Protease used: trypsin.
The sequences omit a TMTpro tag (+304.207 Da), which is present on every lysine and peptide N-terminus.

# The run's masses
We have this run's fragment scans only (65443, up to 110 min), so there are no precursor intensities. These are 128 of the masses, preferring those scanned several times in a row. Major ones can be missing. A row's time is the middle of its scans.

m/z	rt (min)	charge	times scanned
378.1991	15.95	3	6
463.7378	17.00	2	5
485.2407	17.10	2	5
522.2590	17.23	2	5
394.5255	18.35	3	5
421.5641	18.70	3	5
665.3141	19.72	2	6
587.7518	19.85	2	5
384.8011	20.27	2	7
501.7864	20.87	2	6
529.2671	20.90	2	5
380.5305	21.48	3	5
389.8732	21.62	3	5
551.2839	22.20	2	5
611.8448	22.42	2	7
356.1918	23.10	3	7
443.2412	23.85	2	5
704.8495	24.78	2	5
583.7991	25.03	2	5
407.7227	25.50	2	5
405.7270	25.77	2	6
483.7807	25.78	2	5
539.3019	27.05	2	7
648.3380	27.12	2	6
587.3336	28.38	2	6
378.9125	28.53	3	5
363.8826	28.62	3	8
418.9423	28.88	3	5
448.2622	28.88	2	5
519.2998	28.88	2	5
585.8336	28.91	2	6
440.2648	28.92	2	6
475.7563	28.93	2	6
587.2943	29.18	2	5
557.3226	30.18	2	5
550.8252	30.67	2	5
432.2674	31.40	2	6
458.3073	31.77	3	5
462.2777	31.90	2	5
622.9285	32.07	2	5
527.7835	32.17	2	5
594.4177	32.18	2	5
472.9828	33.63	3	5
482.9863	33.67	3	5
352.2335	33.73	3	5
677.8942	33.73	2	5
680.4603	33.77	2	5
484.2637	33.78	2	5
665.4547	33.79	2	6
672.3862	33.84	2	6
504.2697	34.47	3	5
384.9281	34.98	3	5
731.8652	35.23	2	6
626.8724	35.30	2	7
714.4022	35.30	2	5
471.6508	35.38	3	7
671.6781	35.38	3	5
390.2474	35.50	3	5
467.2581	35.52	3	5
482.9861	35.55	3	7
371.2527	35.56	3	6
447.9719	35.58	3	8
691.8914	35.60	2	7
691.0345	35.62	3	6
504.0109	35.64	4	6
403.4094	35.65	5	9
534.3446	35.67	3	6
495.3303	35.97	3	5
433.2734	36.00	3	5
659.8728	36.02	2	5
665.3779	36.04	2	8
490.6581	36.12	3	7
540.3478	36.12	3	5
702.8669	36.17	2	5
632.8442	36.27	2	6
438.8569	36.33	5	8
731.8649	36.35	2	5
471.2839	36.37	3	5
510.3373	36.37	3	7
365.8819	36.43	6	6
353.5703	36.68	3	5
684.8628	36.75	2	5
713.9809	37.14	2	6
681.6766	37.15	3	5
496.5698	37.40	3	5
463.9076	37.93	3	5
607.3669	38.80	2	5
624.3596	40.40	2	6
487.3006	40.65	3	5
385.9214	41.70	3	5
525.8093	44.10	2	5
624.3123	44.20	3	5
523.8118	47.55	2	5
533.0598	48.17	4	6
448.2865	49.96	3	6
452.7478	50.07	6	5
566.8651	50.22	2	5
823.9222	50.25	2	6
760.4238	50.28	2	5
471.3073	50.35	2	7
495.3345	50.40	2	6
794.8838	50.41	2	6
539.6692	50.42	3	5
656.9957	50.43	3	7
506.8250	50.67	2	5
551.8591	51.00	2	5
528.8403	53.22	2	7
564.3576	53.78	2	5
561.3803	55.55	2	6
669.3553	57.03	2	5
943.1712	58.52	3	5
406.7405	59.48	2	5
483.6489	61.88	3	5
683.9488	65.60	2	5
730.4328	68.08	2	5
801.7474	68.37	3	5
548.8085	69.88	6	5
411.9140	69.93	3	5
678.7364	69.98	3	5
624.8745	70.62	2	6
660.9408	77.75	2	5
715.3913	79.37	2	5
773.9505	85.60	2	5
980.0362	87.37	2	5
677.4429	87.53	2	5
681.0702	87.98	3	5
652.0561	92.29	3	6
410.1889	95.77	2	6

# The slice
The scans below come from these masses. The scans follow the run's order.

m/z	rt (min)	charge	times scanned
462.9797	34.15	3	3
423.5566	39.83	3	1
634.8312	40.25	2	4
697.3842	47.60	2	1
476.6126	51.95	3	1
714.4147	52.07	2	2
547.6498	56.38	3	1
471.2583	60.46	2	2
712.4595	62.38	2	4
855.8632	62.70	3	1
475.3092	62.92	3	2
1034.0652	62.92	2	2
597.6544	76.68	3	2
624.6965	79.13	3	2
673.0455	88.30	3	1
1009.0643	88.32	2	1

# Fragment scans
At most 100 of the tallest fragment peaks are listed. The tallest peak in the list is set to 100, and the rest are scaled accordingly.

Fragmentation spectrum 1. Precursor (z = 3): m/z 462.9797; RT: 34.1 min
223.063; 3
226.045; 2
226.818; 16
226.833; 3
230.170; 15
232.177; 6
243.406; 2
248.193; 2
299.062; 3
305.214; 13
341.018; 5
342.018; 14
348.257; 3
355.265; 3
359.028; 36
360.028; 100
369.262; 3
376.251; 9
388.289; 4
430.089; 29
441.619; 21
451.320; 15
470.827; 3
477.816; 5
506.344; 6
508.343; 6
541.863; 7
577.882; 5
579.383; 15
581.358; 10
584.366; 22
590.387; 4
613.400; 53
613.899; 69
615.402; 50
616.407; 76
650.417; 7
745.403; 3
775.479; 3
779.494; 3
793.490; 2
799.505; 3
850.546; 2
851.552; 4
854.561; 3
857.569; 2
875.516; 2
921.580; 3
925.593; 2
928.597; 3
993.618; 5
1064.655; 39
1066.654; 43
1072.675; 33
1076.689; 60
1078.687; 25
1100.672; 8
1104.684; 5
Ion assignments: -
Proposed peptide: none found

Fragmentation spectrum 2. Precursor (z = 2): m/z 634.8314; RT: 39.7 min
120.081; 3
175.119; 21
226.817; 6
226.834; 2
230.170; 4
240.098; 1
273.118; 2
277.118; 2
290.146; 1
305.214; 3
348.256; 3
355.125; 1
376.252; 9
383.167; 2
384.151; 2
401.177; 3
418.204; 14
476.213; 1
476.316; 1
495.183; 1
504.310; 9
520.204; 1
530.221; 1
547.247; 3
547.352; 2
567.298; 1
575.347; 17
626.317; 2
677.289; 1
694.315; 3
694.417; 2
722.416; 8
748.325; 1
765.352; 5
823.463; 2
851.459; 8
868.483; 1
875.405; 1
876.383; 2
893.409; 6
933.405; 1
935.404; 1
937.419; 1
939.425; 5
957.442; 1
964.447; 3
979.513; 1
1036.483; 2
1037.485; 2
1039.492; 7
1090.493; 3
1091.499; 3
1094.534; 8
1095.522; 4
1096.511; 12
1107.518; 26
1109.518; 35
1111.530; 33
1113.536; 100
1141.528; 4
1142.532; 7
Ion assignments: 175.119 y1 +R | 290.146 y2 +D | 418.204 y3 +Q | 547.247 y4 +E | 694.315 y5 +F | 765.352 y6 +A | 893.409 y7 +Q | 376.252 b1 +A | 504.310 b2 +Q | 575.347 b3 +A | 722.416 b4 +F | 851.459 b5 +E | 979.513 b6 +Q | 1094.534 b7 +D | 273.118 y2-NH3 | 401.177 y3-NH3 | 530.221 y4-NH3 | 677.289 y5-NH3 | 748.325 y6-NH3 | 875.405 y7-H2O | 876.383 y7-NH3 | 348.256 a1 | 476.316 a2 | 547.352 a3 | 694.417 a4 | 823.463 a5 | 626.317 parent-NH3++ | 476.213 internal QAFE | 520.204 internal FEQD | 120.081 F immonium | 305.214 cleaved tag
Proposed peptide: AQAFEQDR
Assignment confidence: almost certain

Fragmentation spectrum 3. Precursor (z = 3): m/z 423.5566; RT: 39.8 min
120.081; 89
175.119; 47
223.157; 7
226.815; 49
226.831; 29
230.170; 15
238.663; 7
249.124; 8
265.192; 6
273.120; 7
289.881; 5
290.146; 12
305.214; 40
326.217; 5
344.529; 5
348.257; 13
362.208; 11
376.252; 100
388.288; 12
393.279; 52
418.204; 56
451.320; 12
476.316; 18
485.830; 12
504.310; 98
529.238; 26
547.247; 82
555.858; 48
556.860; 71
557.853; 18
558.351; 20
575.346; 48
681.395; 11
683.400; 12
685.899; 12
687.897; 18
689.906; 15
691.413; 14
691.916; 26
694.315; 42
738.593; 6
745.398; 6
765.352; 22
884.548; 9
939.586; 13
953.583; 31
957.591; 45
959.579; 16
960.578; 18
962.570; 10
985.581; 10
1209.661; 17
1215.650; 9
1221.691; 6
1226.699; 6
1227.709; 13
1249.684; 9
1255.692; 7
The same neutral mass as scan 2, at another charge and at about the same time. The peaks in common include that scan's b2, b3, y1, y2, y3, y4, y5 and y6.
Ion assignments: 175.119 y1 +R | 290.146 y2 +D | 418.204 y3 +Q | 547.247 y4 +E | 694.315 y5 +F | 765.352 y6 +A | 376.252 b1 +A | 504.310 b2 +Q | 575.346 b3 +A | 273.120 y2-NH3 | 529.238 y4-H2O | 348.257 a1 | 476.316 a2 | 120.081 F immonium | 305.214 cleaved tag
Proposed peptide: AQAFEQDR
Assignment confidence: almost certain

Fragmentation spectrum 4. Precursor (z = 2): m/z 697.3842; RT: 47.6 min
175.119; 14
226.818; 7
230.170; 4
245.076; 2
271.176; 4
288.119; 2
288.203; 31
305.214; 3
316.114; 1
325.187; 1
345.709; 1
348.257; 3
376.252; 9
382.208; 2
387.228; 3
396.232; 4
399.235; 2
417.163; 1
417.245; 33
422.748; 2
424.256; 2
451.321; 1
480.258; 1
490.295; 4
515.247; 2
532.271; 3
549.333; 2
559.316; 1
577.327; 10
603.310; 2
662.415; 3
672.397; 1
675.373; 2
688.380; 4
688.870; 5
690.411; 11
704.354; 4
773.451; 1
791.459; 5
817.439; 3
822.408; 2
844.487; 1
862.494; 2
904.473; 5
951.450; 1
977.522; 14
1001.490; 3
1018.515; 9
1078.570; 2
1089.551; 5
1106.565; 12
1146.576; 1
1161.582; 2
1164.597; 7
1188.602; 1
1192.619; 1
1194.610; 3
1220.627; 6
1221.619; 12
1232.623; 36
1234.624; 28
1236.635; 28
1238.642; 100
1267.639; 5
Ion assignments: 175.119 y1 +R | 288.203 y2 +I | 417.245 y3 +E | 532.271 y4 +D | 603.310 y5 +A | 704.354 y6 +T | 817.439 y7 +I | 904.473 y8 +S | 1018.515 y9 +N | 376.252 b1 +A | 490.295 b2 +N | 577.327 b3 +S | 690.411 b4 +I | 791.459 b5 +T | 862.494 b6 +A | 977.522 b7 +D | 1106.565 b8 +E | 271.176 y2-NH3 | 399.235 y3-H2O | 515.247 y4-NH3 | 1001.490 y9-NH3 | 559.316 b3-H2O | 672.397 b4-H2O | 773.451 b5-H2O | 844.487 b6-H2O | 348.257 a1 | 549.333 a3 | 662.415 a4 | 1078.570 a8 | 688.380 parent-H2O++ | 688.870 parent-NH3++ | 245.076 internal DE | 288.119 internal TAD | 316.114 internal ADE | 417.163 internal TADE | 305.214 cleaved tag
Proposed peptide: ANSITADEIR
Assignment confidence: almost certain

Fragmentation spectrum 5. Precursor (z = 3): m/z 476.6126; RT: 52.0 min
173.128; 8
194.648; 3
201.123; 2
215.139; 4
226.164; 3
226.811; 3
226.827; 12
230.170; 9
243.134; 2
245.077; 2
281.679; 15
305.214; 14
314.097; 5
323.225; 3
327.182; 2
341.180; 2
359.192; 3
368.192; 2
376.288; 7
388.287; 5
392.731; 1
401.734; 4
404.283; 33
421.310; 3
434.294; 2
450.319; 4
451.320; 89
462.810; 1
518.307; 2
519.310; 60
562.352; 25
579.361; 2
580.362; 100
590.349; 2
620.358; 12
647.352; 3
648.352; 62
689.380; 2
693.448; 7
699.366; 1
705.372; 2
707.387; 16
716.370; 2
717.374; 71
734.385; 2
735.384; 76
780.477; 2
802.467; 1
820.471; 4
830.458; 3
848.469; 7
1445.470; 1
Ion assignments: 451.320 y1 +K | 226.164 y1++ | 580.362 y2 +E | 693.448 y3 +L | 780.477 y4 +S | 404.283 b1 +V | 519.310 b2 +D | 648.352 b3 +E | 735.384 b4 +S | 848.469 b5 +L | 434.294 y1-NH3 | 562.352 y2-H2O | 281.679 y2-H2O++ | 717.374 b4-H2O | 830.458 b5-H2O | 376.288 a1 | 620.358 a3 | 707.387 a4 | 820.471 a5 | 173.128 internal SL-CO | 201.123 internal SL | 215.139 internal LE-CO | 243.134 internal LE | 245.077 internal DE | 305.214 cleaved tag
Proposed peptide: VDESLEK
Assignment confidence: almost certain

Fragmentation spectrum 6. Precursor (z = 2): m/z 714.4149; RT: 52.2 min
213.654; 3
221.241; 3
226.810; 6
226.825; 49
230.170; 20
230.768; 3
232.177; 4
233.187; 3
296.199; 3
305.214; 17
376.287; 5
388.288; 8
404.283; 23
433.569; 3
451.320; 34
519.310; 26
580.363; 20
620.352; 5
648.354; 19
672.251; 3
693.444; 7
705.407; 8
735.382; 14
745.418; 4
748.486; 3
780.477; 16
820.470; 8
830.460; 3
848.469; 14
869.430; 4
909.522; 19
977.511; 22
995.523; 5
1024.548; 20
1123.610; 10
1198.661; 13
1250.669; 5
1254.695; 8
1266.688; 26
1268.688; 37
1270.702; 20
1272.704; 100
The same neutral mass as scan 5, in a different charge state and at about the same time. Recurring here: scan 5's b2, b3, b4, b5, y1, y2, y3 and y4.
Ion assignments: 451.320 y1 +K | 580.363 y2 +E | 693.444 y3 +L | 780.477 y4 +S | 909.522 y5 +E | 1024.548 y6 +D | 404.283 b1 +V | 519.310 b2 +D | 648.354 b3 +E | 735.382 b4 +S | 848.469 b5 +L | 977.511 b6 +E | 830.460 b5-H2O | 376.287 a1 | 620.352 a3 | 820.470 a5 | 705.407 parent-H2O++ | 305.214 cleaved tag
Proposed peptide: VDESLEK
Assignment confidence: almost certain

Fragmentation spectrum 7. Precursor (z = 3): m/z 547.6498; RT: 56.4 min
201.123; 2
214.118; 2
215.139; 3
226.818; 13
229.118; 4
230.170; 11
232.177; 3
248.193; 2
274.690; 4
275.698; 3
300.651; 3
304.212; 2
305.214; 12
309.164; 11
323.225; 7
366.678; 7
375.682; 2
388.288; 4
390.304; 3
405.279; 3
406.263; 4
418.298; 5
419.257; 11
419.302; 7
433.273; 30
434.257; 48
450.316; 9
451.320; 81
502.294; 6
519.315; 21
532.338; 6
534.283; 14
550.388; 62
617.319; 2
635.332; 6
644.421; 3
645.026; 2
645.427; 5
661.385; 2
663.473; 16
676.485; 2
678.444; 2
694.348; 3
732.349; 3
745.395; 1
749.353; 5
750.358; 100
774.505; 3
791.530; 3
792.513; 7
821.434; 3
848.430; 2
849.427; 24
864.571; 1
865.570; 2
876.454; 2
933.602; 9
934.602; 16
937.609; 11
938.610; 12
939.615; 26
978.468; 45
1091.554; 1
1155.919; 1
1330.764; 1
Ion assignments: 451.320 y1 +K | 550.388 y2 +V | 275.698 y2++ | 663.473 y3 +I | 792.513 y4 +E | 419.257 b1 +N | 534.283 b2 +D | 635.332 b3 +T | 750.358 b4 +D | 849.427 b5 +V | 978.468 b6 +E | 1091.554 b7 +I | 774.505 y4-H2O | 617.319 b3-H2O | 732.349 b4-H2O | 821.434 a5 | 201.123 internal VE-CO | 229.118 internal VE | 305.214 cleaved tag
Proposed peptide: NDTDVEIVK
Assignment confidence: almost certain

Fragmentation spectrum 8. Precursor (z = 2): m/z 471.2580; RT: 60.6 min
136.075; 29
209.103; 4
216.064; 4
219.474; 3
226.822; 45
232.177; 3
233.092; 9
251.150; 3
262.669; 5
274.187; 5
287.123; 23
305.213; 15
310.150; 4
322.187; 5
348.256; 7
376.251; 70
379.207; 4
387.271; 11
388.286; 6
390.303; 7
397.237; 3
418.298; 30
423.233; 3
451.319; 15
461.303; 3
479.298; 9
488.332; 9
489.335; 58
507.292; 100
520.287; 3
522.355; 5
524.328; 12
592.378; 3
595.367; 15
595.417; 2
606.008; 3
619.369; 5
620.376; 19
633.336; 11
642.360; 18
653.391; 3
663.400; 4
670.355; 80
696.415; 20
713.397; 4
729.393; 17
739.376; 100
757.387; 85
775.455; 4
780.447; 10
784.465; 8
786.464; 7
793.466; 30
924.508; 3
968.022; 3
Ion assignments: -
Proposed peptide: unidentified
A peptide near this m/z would explain some peaks: IAMPTAHLVR, charge 3, m/z 471.62; its peaks: 274.187 y2 | 387.271 y3 | 489.335 b2 | 524.328 y4 | 595.367 y5 | 620.376 b3 | 696.415 y6 | 793.466 y7 | 924.508 y8

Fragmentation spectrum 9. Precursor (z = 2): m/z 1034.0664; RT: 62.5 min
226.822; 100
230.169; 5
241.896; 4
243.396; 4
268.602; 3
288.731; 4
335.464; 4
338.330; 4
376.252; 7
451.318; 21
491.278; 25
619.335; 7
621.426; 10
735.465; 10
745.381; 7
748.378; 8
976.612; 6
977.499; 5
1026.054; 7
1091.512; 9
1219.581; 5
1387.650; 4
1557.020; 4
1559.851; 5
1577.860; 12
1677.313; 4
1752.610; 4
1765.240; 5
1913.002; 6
Ion assignments: 451.318 y1 +K | 621.426 y3 +GI | 735.465 y4 +N | 976.612 y7 +GAI | 376.252 b1 +A | 491.278 b2 +N[+0.9840] | 619.335 b4 +GA | 748.378 b5 +E | 1091.512 b8 +IDD | 1219.581 b10 +GA
Proposed peptide: AN[+0.9840]GAEIDDGAINGIK
Assignment confidence: almost certain

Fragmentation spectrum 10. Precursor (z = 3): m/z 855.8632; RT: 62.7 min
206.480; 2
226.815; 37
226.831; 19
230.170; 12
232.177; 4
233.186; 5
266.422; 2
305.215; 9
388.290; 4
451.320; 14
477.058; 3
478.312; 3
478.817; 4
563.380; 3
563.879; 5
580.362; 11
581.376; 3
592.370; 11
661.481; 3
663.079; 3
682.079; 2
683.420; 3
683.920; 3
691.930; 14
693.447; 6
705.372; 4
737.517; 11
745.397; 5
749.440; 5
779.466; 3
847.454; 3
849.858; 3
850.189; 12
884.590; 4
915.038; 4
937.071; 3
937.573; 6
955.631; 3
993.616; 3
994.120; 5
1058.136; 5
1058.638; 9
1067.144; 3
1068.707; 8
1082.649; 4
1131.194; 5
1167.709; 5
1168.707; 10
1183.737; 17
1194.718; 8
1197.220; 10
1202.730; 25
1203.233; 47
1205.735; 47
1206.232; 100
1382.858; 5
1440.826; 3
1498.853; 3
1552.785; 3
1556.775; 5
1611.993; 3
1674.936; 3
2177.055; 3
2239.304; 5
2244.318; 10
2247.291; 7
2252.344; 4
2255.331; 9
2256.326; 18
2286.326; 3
Ion assignments: 451.320 y1 +K | 580.362 y2 +E | 693.447 y3 +L | 563.380 y4++ +K | 1382.858 y6 +QE | 691.930 y6++ | 749.440 y7++ +D | 915.038 y10++ +FAI | 737.517 b1 +K | 884.590 b2 +F | 955.631 b3 +A | 478.312 b3++ | 1068.707 b4 +I | 1183.737 b5 +D | 592.370 b5++ | 1440.826 b7 +QE | 937.071 b8++ +K | 993.616 b9++ +L | 1058.136 b10++ +E | 683.420 y6-NH3++ | 849.858 parent-H2O+++ | 850.189 parent-NH3+++ | 305.215 cleaved tag | 478.817 b3++ M+1 | 683.920 y6-NH3++ M+1 | 937.573 b8++ M+1 | 994.120 b9++ M+1 | 1058.638 b10++ M+1
Proposed peptide: KFAIDQEKLEK
Assignment confidence: almost certain

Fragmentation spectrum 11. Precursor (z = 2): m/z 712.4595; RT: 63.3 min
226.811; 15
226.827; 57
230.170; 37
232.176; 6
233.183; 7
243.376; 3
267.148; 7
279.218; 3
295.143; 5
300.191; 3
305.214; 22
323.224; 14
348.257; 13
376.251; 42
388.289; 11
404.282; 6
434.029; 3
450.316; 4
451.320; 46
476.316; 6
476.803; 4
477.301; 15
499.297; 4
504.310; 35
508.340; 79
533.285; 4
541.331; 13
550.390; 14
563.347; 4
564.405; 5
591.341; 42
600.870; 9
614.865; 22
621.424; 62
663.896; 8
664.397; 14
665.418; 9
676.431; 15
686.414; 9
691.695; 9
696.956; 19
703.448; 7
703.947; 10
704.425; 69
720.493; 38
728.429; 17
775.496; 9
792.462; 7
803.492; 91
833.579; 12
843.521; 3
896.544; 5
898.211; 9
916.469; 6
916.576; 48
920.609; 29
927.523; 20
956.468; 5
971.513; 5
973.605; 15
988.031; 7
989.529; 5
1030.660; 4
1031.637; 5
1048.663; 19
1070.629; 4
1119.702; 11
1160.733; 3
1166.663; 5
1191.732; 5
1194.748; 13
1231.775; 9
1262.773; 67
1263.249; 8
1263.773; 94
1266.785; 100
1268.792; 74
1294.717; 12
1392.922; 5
Ion assignments: 451.320 y1 +K | 508.340 y2 +G | 621.424 y3 +L | 720.493 y4 +V | 833.579 y5 +L | 920.609 y6 +S | 1048.663 y7 +Q | 376.251 b1 +A | 504.310 b2 +Q | 591.341 b3 +S | 704.425 b4 +L | 803.492 b5 +V | 916.576 b6 +L | 973.605 b7 +G | 1030.660 y7-H2O | 1031.637 y7-NH3 | 686.414 b4-H2O | 348.257 a1 | 476.316 a2 | 563.347 a3 | 676.431 a4 | 775.496 a5 | 703.448 parent-H2O++ | 703.947 parent-NH3++ | 300.191 internal SLV | 305.214 cleaved tag
Proposed peptide: AQSLVLGK
Assignment confidence: almost certain

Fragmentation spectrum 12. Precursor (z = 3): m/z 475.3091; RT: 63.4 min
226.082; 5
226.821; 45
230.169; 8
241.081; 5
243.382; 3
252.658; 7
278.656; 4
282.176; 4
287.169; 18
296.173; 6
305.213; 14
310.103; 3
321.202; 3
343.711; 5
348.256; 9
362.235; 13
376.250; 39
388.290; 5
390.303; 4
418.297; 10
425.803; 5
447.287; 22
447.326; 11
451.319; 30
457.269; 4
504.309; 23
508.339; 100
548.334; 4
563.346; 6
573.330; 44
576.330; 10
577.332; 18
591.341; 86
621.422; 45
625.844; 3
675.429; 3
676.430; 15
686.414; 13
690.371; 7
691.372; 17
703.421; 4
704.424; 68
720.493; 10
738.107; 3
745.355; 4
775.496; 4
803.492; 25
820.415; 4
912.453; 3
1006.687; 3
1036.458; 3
The same neutral mass as scan 11, at another charge and at about the same time. Shared peaks include scan 11's b2, b3, b4, b5, y1, y2, y3 and y4.
Ion assignments: 451.319 y1 +K | 508.339 y2 +G | 621.422 y3 +L | 720.493 y4 +V | 376.250 b1 +A | 504.309 b2 +Q | 591.341 b3 +S | 704.424 b4 +L | 803.492 b5 +V | 573.330 b3-H2O | 686.414 b4-H2O | 348.256 a1 | 563.346 a3 | 676.430 a4 | 775.496 a5 | 305.213 cleaved tag
Proposed peptide: AQSLVLGK
Assignment confidence: almost certain

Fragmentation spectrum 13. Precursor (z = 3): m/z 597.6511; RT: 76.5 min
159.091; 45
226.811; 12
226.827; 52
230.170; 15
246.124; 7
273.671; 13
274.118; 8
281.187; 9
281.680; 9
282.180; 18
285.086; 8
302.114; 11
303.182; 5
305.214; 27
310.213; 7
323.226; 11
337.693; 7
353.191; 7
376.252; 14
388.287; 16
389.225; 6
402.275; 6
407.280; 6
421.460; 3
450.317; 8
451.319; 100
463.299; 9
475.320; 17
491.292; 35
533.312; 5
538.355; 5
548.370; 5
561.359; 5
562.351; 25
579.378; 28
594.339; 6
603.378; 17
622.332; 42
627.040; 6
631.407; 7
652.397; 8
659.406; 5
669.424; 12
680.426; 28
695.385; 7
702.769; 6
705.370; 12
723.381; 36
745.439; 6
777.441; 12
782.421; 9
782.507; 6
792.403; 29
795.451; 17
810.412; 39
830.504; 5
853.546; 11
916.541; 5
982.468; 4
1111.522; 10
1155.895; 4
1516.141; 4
Ion assignments: 451.319 y1 +K | 579.378 y2 +Q | 680.426 y3 +T | 795.451 y4 +D | 491.292 b1 +W | 622.332 b2 +M | 723.381 b3 +T | 810.412 b4 +S | 1111.522 b6 +WD | 562.351 y2-NH3 | 281.680 y2-NH3++ | 777.441 y4-H2O | 389.225 y4-H2O++ | 705.370 b3-H2O | 792.403 b4-H2O | 463.299 a1 | 594.339 a2 | 695.385 a3 | 782.421 a4 | 246.124 internal SW-CO | 274.118 internal SW | 302.114 internal WD | 159.091 W immonium | 305.214 cleaved tag
Proposed peptide: WMTSWDTQK
Assignment confidence: almost certain

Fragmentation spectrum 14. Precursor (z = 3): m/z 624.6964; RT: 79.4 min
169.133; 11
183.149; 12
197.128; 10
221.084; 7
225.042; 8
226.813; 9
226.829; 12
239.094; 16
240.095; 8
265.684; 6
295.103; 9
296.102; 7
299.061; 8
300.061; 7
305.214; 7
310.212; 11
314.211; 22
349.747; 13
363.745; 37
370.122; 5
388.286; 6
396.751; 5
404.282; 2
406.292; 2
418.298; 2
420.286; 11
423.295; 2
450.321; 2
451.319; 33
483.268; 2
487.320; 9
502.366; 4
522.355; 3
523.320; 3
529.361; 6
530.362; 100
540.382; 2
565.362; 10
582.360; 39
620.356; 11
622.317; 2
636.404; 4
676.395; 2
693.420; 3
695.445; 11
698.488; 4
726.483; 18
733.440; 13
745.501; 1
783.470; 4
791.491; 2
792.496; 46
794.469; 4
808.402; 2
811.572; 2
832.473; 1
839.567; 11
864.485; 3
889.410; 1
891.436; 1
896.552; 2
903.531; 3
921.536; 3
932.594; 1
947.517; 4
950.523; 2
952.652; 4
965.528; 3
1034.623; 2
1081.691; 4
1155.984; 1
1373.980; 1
Ion assignments: 451.319 y1 +K | 565.362 y2 +N | 693.420 y3 +Q | 794.469 y4 +T | 404.282 b1 +V | 620.356 b3 +TD | 733.440 b4 +L | 864.485 b5 +M | 965.528 b6 +T | 676.395 y3-NH3 | 487.320 b2-H2O | 947.517 b6-H2O | 305.214 cleaved tag
Proposed peptide: VTDLMTLTQNK
Assignment confidence: almost certain

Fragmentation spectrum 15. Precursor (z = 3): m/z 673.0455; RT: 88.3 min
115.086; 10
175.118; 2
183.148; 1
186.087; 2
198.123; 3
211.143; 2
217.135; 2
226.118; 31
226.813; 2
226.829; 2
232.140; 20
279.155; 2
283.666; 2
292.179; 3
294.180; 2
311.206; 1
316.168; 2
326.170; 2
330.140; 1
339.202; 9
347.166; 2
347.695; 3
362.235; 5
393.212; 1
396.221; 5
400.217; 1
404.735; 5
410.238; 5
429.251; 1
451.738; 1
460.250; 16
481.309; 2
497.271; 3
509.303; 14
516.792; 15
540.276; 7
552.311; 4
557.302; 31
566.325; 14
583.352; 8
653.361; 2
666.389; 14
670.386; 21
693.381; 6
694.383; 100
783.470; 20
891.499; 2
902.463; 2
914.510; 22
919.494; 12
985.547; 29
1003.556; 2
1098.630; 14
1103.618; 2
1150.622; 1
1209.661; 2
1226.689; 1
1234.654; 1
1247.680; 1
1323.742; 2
Ion assignments: 175.118 y1 +R | 232.140 y2 +G | 347.166 y3 +D | 460.250 y4 +L | 557.302 y5 +P | 279.155 y5++ | 670.386 y6 +L | 783.470 y7 +I | 914.510 y8 +M | 985.547 y9 +A | 1098.630 y10 +L | 1226.689 y11 +Q | 1323.742 y12 +P | 362.235 b1 +G | 509.303 b2 +F | 566.325 b3 +G | 694.383 b4 +Q | 919.494 b6 +PQ | 1103.618 b8 +LA | 1234.654 b9 +M | 330.140 y3-NH3 | 540.276 y5-NH3 | 653.361 y6-NH3 | 1209.661 y11-NH3 | 902.463 b6-NH3 | 481.309 a2 | 666.389 a4 | 891.499 a6 | 183.148 internal LP-CO | 186.087 internal GQ | 198.123 internal QP-CO | 211.143 internal LP | 226.118 internal QP | 316.168 internal LAM | 326.170 internal PLD | 339.202 internal PQL | 410.238 internal PQLA | 429.251 internal LAMI
Proposed peptide: GFGQPQLAMILPLDGR
Assignment confidence: almost certain

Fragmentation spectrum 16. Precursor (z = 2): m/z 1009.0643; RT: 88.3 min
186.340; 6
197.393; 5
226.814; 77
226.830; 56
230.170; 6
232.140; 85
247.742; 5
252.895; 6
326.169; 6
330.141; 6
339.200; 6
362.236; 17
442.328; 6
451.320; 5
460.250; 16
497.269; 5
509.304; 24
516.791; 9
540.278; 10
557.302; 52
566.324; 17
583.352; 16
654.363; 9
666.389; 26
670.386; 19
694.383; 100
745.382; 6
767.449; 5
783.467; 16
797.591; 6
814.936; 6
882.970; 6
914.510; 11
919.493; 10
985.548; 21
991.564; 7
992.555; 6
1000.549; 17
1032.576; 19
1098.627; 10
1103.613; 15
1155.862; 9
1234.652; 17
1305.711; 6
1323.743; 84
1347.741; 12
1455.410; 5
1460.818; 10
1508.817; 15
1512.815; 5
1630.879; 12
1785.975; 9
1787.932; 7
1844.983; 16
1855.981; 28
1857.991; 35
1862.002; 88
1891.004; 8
The same neutral mass as scan 15, in a different charge state and at about the same time. Recurring here: that scan's y4, y5, y6, y7, y8, y9, y10 and y12.
Ion assignments: 232.140 y2 +GR | 460.250 y4 +LD | 557.302 y5 +P | 670.386 y6 +L | 783.467 y7 +I | 914.510 y8 +M | 985.548 y9 +A | 1098.627 y10 +L | 1323.743 y12 +PQ | 1508.817 y14 +GQ | 362.236 b1 +G | 509.304 b2 +F | 566.324 b3 +G | 694.383 b4 +Q | 919.493 b6 +PQ | 1032.576 b7 +L | 1103.613 b8 +A | 1234.652 b9 +M | 1347.741 b10 +I | 1460.818 b11 +L | 1785.975 b14 +PLD | 330.141 y3-NH3 | 540.278 y5-NH3 | 666.389 a4 | 1000.549 parent-NH3++ | 326.169 internal PLD | 339.200 internal PQL | 654.363 internal PQLAMI
Proposed peptide: GFGQPQLAMILPLDGR
Assignment confidence: almost certain

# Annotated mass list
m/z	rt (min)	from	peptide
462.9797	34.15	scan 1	unlabelled
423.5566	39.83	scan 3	AQAFEQDR
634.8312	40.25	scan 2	AQAFEQDR
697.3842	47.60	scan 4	ANSITADEIR
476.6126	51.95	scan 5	VDESLEK
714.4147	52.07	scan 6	VDESLEK
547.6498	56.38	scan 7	NDTDVEIVK
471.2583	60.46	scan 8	unlabelled
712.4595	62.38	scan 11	AQSLVLGK
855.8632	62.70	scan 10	KFAIDQEKLEK
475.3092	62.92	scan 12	AQSLVLGK
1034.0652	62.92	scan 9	AN[+0.9840]GAEIDDGAINGIK
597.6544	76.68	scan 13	WMTSWDTQK
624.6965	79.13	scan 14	VTDLMTLTQNK
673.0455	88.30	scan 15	GFGQPQLAMILPLDGR
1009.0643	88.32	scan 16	GFGQPQLAMILPLDGR